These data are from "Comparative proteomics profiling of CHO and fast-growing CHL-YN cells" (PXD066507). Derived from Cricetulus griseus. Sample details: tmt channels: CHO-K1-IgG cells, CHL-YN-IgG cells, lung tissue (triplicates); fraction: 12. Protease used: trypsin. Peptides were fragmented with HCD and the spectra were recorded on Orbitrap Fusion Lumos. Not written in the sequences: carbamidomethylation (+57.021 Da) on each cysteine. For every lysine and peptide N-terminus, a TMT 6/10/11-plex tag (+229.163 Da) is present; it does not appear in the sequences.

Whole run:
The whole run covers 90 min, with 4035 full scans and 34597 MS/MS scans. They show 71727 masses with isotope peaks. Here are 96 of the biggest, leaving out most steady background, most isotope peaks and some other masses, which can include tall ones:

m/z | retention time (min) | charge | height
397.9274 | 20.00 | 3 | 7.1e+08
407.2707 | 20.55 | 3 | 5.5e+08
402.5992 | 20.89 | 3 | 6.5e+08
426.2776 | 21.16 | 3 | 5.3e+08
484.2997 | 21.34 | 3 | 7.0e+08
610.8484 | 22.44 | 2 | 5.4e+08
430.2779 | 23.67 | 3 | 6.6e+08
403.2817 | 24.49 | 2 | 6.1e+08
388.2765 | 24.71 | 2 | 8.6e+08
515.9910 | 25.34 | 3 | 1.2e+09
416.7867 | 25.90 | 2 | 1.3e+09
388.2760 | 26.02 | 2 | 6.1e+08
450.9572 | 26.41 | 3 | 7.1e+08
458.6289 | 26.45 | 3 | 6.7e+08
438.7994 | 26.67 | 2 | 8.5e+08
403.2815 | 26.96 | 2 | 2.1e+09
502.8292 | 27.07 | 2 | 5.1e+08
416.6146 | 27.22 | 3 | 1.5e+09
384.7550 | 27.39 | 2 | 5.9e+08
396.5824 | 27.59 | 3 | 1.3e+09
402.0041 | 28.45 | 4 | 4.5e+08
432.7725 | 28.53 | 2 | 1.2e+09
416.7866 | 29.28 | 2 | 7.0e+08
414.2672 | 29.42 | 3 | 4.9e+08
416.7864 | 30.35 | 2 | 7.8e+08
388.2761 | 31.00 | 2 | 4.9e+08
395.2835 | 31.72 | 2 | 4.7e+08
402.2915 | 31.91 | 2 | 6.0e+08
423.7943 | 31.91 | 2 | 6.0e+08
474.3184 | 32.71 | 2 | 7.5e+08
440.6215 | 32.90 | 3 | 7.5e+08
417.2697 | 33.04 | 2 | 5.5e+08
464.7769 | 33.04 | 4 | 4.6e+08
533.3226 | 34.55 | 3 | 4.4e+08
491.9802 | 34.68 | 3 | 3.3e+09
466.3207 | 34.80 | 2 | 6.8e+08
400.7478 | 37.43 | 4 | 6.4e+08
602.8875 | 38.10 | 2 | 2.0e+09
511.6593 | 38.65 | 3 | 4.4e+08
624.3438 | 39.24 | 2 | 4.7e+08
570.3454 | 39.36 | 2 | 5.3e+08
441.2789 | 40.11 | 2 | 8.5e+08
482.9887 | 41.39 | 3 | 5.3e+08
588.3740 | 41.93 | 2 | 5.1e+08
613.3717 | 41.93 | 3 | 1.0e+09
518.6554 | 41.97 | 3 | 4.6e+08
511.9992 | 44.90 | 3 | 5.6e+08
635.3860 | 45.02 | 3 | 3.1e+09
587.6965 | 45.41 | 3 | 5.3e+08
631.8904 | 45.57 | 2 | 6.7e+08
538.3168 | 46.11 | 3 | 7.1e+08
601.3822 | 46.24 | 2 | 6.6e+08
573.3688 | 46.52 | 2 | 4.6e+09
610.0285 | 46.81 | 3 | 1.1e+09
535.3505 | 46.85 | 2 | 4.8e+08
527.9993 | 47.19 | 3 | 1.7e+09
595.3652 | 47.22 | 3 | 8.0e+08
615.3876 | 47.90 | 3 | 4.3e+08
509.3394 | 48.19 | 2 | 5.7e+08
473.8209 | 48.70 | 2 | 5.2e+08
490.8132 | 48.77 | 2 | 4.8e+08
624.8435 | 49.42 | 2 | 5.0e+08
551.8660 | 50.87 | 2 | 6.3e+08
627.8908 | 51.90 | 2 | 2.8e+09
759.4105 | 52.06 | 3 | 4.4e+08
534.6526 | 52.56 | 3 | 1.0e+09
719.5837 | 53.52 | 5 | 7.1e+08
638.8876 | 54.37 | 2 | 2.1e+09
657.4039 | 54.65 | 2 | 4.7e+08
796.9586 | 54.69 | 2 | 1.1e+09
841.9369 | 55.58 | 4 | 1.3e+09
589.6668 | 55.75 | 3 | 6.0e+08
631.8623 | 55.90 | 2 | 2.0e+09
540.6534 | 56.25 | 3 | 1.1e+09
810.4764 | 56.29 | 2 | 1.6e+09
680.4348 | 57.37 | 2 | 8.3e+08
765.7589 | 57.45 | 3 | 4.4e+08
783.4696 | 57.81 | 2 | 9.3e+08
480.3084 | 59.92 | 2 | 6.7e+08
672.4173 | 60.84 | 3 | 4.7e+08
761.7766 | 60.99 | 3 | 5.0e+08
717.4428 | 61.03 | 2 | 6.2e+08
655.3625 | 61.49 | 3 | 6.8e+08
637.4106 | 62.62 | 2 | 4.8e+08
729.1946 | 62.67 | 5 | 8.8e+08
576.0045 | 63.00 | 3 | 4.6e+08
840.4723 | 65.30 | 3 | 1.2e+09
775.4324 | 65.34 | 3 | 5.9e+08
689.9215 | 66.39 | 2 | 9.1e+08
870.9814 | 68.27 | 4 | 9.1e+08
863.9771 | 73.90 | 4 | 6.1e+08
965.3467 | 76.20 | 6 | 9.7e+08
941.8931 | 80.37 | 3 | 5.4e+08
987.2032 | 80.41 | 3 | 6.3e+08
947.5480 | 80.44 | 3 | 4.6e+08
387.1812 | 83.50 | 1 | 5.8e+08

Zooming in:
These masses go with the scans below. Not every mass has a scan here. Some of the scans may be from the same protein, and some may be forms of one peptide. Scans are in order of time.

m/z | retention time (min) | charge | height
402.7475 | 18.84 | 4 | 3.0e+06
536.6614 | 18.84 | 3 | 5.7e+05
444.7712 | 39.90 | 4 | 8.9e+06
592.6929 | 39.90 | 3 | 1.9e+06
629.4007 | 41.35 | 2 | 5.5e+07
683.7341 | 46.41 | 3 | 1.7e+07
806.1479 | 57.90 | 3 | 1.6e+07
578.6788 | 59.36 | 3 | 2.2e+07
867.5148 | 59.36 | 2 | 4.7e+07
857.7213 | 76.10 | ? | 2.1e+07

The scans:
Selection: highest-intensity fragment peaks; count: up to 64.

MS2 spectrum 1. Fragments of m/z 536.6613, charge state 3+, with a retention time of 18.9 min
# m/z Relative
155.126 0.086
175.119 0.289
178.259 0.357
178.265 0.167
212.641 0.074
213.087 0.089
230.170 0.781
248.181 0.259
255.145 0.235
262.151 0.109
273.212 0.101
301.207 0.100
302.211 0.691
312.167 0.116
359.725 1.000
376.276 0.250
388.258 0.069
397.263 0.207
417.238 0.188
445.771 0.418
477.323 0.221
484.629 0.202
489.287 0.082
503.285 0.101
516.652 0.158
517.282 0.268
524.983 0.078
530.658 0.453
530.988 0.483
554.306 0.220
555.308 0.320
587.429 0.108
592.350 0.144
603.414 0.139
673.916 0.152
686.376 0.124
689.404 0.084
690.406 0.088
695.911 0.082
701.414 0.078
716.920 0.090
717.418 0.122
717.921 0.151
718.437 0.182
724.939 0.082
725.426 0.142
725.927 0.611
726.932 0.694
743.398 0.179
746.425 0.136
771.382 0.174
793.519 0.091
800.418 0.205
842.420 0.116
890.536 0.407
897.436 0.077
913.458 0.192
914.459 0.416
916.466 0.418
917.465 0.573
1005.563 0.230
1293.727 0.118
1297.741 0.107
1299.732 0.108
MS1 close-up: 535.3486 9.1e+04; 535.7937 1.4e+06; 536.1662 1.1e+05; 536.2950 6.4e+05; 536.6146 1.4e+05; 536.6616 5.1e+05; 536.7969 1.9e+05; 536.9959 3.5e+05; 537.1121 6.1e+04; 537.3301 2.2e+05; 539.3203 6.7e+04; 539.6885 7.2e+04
Candidate: KTSN[Deamidated]DAKR
How sure: 95%
Peak annotations:
y1+: 175.119
y3+: 603.414
y3++: 302.211
y4+: 718.437
y4++: 359.725
y5++: 417.238
b1+: 587.429
b3++: 388.258
b4+: 890.536
b4++: 445.771
b5+: 1005.563
b5++: 503.285
y4-NH3+: 701.414
precursor-H2O+++: 530.658
precursor-NH3+++: 530.988
tag ion: 230.170

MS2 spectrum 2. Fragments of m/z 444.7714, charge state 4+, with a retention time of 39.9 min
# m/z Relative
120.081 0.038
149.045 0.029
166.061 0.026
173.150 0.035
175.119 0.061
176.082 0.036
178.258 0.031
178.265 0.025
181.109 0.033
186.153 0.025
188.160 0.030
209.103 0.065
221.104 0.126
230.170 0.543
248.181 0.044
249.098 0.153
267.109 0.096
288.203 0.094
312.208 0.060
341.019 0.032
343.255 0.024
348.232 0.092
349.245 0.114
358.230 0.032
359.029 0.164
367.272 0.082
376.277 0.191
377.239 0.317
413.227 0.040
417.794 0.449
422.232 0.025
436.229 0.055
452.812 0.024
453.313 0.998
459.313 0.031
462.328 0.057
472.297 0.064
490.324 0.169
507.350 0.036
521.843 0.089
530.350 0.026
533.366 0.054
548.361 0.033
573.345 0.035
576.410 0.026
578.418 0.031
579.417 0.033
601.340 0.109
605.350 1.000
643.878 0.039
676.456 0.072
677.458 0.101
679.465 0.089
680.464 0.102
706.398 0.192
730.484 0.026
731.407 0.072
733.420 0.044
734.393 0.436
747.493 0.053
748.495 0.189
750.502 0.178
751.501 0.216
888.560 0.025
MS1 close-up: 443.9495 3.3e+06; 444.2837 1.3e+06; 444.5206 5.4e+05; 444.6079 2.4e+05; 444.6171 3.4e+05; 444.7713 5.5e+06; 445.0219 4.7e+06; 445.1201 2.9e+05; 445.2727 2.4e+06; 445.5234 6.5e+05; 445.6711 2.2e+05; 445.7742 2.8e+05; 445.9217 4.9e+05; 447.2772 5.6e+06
Candidate: FIDEHATKK
How sure: 99%
Peak annotations:
y1+: 376.277
y2++: 367.272
y3++: 417.794
y4++: 453.313
y5++: 521.843
y5+++: 348.232
y7++: 643.878
b1+: 377.239
b2+: 490.324
b3+: 605.350
b4+: 734.393
b5++: 436.229
a1+: 349.245
a2+: 462.328
a4+: 706.398
int(HA-CO): 181.109
int(HA): 209.103
int(EH-H2O): 249.098
int(EH): 267.109
int(TK): 459.313
int(ATK): 530.350
F immonium: 120.081
tag ion: 230.170

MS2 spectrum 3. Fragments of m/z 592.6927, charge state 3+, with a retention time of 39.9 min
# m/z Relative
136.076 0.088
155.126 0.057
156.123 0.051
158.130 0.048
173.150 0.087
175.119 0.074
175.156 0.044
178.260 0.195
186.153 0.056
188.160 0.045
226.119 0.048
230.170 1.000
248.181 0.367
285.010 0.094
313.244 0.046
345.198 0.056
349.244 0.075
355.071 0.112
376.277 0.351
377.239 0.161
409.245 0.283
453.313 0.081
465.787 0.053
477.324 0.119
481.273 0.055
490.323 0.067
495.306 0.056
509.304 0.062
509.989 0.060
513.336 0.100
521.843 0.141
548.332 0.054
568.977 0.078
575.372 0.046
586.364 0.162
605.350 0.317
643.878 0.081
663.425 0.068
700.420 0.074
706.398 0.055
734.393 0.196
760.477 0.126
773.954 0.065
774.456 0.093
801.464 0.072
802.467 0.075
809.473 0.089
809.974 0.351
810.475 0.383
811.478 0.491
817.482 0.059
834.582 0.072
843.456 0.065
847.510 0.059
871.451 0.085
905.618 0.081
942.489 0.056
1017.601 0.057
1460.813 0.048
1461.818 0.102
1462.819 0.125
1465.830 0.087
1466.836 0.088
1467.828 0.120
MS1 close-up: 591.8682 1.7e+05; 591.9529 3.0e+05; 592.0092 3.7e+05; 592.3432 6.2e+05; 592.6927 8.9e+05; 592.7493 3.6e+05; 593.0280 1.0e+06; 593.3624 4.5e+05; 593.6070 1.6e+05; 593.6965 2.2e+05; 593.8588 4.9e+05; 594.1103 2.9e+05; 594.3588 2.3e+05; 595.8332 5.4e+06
Same neutral mass as scan 2, in a different charge state and at about the same time. The peaks in common include scan 2's b1+, b2+, b3+, b4+, y1+, y4++, y5++ and y7++.
Candidate: FIDEHATKK
How sure: 98%
Peak annotations:
y1+: 376.277
y3+: 834.582
y4+: 905.618
y4++: 453.313
y5++: 521.843
y6++: 586.364
y7++: 643.878
y8++: 700.420
b1+: 377.239
b2+: 490.323
b3+: 605.350
b4+: 734.393
b5+: 871.451
b6+: 942.489
a1+: 349.244
a4+: 706.398
a5+: 843.456
tag ion: 230.170

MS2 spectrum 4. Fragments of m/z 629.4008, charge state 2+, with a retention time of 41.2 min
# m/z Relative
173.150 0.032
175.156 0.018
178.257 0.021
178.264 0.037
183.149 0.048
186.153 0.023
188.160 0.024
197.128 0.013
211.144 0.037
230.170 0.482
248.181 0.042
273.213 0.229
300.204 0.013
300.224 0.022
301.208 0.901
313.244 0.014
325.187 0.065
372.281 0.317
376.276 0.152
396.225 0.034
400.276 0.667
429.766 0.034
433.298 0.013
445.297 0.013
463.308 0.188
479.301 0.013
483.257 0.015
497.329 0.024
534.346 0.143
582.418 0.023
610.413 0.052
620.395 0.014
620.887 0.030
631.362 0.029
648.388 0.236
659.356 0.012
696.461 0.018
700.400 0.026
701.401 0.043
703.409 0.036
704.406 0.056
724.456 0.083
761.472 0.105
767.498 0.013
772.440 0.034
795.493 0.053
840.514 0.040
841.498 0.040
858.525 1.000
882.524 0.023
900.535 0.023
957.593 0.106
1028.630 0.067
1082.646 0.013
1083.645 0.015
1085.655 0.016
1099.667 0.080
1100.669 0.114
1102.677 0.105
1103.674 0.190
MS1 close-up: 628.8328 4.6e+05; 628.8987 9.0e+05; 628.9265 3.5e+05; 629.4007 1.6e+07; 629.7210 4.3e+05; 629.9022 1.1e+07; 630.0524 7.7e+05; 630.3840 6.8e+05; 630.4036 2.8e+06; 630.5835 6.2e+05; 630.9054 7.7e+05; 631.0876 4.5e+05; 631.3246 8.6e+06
Candidate: AVPLNASK
How sure: 99%
Peak annotations:
y1+: 376.276
y2+: 463.308
y3+: 534.346
y4+: 648.388
y5+: 761.472
y6+: 858.525
y6++: 429.766
y7+: 957.593
y7++: 479.301
b1+: 301.208
b2+: 400.276
b3+: 497.329
b4+: 610.413
b5+: 724.456
b6+: 795.493
b7+: 882.524
y2-H2O+: 445.297
y4-NH3+: 631.362
y6-H2O+: 840.514
y6-NH3+: 841.498
a1+: 273.213
a2+: 372.281
a4+: 582.418
a5+: 696.461
a6+: 767.498
precursor-H2O++: 620.395
precursor-NH3++: 620.887
int(PL-CO): 183.149
int(VP): 197.128
int(PL): 211.144
int(PLN): 325.187
int(PLNA): 396.225
int(PLNAS): 483.257
tag ion: 230.170

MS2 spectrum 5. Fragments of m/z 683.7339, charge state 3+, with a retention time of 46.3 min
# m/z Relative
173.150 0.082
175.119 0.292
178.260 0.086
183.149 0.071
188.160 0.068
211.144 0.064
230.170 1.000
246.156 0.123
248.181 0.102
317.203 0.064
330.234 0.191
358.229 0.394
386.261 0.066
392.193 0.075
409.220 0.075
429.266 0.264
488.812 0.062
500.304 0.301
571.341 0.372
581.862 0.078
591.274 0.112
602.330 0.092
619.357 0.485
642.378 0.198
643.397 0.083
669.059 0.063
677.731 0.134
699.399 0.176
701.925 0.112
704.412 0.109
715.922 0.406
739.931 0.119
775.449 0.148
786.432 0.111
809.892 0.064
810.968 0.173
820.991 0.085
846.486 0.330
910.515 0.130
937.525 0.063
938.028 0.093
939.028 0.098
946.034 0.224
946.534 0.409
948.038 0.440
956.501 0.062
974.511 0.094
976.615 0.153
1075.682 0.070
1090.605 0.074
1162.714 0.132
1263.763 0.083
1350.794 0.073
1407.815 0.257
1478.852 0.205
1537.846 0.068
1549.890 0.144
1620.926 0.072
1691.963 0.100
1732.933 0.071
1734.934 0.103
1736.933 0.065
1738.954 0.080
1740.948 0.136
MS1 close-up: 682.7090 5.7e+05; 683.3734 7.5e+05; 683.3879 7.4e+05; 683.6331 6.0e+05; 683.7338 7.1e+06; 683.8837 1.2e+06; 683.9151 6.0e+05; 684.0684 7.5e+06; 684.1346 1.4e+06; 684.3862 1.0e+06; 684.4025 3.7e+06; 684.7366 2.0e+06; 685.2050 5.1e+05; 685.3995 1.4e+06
Candidate: QAAAAGSTSVKPIFSR
How sure: 99%
Peak annotations:
y1+: 175.119
y3+: 409.220
y5+: 619.357
y6+: 976.615
y6++: 488.812
y7+: 1075.682
y8+: 1162.714
y8++: 581.862
y9+: 1263.763
y10+: 1350.794
y11+: 1407.815
y11++: 704.412
y12+: 1478.852
y12++: 739.931
y13+: 1549.890
y13++: 775.449
y14+: 1620.926
y14++: 810.968
y15+: 1691.963
y15++: 846.486
b1+: 358.229
b2+: 429.266
b3+: 500.304
b4+: 571.341
b5+: 642.378
b6+: 699.399
b7+: 786.432
b9+: 974.511
b11++: 715.922
b13++: 820.991
y3-NH3+: 392.193
y5-NH3+: 602.330
b9-H2O+: 956.501
a1+: 330.234
precursor-H2O+++: 677.731
int(PI-CO): 183.149
int(PI): 211.144
tag ion: 230.170

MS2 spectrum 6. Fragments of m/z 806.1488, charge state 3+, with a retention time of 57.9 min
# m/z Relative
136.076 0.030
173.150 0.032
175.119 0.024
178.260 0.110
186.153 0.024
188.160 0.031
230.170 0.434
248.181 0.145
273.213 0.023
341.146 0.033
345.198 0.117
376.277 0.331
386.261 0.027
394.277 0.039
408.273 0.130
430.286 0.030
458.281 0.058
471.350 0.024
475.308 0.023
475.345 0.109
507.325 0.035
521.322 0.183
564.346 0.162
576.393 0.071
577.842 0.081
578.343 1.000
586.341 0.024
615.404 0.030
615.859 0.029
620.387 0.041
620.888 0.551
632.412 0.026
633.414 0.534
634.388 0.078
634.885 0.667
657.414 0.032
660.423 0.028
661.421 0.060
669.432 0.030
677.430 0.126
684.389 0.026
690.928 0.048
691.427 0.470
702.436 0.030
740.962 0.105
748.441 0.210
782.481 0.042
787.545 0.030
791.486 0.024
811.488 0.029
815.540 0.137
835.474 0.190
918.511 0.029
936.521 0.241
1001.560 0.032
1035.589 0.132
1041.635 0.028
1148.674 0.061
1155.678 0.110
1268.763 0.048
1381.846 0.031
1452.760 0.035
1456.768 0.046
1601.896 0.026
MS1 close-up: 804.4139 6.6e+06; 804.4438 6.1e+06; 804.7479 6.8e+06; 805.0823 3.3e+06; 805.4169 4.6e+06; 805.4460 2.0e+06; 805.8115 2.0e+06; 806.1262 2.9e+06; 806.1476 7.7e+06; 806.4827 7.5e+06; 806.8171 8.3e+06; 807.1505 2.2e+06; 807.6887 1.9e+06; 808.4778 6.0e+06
Candidate: DLKPENILVTSN[Deamidated]GTVK
How sure: 99%
Peak annotations:
y1+: 376.277
y2+: 475.345
y3+: 576.393
y4+: 633.414
y5+: 748.441
y6+: 835.474
y7+: 936.521
y8+: 1035.589
y9+: 1148.674
y13+: 1601.896
b1+: 345.198
b2+: 458.281
b3+: 815.540
b3++: 408.273
b5+: 1041.635
b5++: 521.322
b6+: 1155.678
b6++: 578.343
b7+: 1268.763
b7++: 634.885
b8+: 1381.846
b8++: 691.427
b9++: 740.962
b10++: 791.486
y4-H2O+: 615.404
y7-H2O+: 918.511
b10-H2O++: 782.481
a2+: 430.286
a3+: 787.545
int(PEN): 341.146
int(LK): 471.350
tag ion: 230.170

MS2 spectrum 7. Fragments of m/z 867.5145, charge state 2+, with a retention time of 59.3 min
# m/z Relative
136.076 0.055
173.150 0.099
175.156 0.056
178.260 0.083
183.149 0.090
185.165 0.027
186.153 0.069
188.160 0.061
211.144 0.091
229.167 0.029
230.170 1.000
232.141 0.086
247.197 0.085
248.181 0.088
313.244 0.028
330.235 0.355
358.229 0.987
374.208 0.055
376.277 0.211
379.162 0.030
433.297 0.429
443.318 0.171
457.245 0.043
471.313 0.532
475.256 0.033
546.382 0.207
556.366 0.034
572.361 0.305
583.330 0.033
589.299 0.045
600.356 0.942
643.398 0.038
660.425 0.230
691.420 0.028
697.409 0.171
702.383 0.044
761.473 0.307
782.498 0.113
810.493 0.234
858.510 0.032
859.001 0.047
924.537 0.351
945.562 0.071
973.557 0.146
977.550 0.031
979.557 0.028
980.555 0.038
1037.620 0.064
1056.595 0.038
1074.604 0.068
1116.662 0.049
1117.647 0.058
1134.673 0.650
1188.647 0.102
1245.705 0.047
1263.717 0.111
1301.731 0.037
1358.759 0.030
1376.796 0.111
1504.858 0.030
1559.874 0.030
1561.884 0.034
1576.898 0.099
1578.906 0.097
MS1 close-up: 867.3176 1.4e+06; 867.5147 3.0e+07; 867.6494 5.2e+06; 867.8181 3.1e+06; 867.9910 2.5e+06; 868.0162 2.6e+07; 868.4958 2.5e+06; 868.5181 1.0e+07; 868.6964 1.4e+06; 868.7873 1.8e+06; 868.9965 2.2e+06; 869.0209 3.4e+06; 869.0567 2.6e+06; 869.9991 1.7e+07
Candidate: QLEPIYTNLGK
How sure: 99%
Peak annotations:
y1+: 376.277
y2+: 433.297
y3+: 546.382
y4+: 660.425
y5+: 761.473
y6+: 924.537
y7+: 1037.620
y8+: 1134.673
y9+: 1263.717
y10+: 1376.796
b1+: 358.229
b2+: 471.313
b3+: 600.356
b4+: 697.409
b5+: 810.493
b6+: 973.557
b7+: 1074.604
b8+: 1188.647
b9+: 1301.731
b10+: 1358.759
y4-NH3+: 643.398
y8-H2O+: 1116.662
y8-NH3+: 1117.647
y9-H2O+: 1245.705
b3-NH3+: 583.330
b7-H2O+: 1056.595
a1+: 330.235
a2+: 443.318
a3+: 572.361
a5+: 782.498
a6+: 945.562
precursor-H2O++: 858.510
precursor-NH3++: 859.001
int(PI-CO): 183.149
int(PI): 211.144
int(PIY): 374.208
int(YTN): 379.162
int(PIYT): 475.256
int(PIYTN): 589.299
int(PIYTNL): 702.383
Y immonium: 136.076
tag ion: 230.170

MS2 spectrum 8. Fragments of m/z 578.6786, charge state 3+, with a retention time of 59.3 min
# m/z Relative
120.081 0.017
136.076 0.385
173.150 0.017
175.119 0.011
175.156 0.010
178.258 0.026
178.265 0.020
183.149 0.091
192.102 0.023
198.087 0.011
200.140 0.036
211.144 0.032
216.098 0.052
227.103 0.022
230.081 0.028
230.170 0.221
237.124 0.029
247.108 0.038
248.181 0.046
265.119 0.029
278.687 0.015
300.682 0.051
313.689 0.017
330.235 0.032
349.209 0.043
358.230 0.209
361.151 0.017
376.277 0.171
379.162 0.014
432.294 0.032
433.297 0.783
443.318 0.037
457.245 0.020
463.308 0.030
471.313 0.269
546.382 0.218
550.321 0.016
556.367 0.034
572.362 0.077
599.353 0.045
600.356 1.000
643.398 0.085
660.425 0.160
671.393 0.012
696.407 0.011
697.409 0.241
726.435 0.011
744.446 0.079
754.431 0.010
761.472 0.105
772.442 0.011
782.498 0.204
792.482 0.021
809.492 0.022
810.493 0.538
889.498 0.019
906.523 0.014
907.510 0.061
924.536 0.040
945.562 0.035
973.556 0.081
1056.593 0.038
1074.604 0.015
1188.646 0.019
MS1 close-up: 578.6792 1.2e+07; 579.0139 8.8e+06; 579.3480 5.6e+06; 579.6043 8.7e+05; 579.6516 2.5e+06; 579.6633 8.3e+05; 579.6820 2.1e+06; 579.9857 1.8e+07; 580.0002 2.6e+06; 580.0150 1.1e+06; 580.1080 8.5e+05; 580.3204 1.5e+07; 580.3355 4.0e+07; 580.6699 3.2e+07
Same neutral mass as scan 7, at another charge and at about the same time. The peaks in common include scan 7's b7+, b8+, y1+, y2+, y3+, y4+, y5+ and y6+.
Candidate: QLEPIYTNLGK
How sure: 99%
Peak annotations:
y1+: 376.277
y2+: 433.297
y3+: 546.382
y4+: 660.425
y5+: 761.472
y6+: 924.536
b1+: 358.230
b2+: 471.313
b3+: 600.356
b4+: 697.409
b5+: 810.493
b6+: 973.556
b7+: 1074.604
b8+: 1188.646
y4-NH3+: 643.398
y5-NH3+: 744.446
y6-H2O+: 906.523
y6-NH3+: 907.510
b5-H2O+: 792.482
b7-H2O+: 1056.593
a1+: 330.235
a2+: 443.318
a3+: 572.362
a5+: 782.498
a6+: 945.562
int(PI-CO): 183.149
int(TN-H2O): 198.087
int(PI): 211.144
int(TN): 216.098
int(EP): 227.103
int(YT-CO): 237.124
int(YT-H2O): 247.108
int(YT): 265.119
int(YTN-H2O): 361.151
int(YTN): 379.162
Y immonium: 136.076
tag ion: 230.170

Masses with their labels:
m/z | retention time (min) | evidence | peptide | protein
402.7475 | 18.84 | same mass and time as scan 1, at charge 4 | KTSN[Deamidated]DAKR | Protein disulfide-isomerase (A0A061HWS2)
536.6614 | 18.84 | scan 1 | KTSN[Deamidated]DAKR | Protein disulfide-isomerase (A0A061HWS2)
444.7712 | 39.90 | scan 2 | FIDEHATKK | Protein disulfide-isomerase (A0A061HWS2)
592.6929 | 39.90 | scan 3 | FIDEHATKK | Protein disulfide-isomerase (A0A061HWS2)
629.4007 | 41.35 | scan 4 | AVPLNASK | Vapa
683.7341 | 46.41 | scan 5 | QAAAAGSTSVKPIFSR | Ndufa6
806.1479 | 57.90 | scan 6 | DLKPENILVTSN[Deamidated]GTVK | Cyclin-dependent kinase 4 (G3HW57)
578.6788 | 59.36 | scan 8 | QLEPIYTNLGK | Protein disulfide-isomerase (A0A061HWS2)
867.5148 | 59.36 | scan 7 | QLEPIYTNLGK | Protein disulfide-isomerase (A0A061HWS2)
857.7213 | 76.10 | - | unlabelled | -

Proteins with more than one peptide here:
- Scans 1, 2, 3, 7 and 8: 3 peptides of Protein disulfide-isomerase (H671_8g19557, A0A061HWS2). These scans cover residues 1126-1133, 1285-1295 and 1355-1363 of its 1370 residues.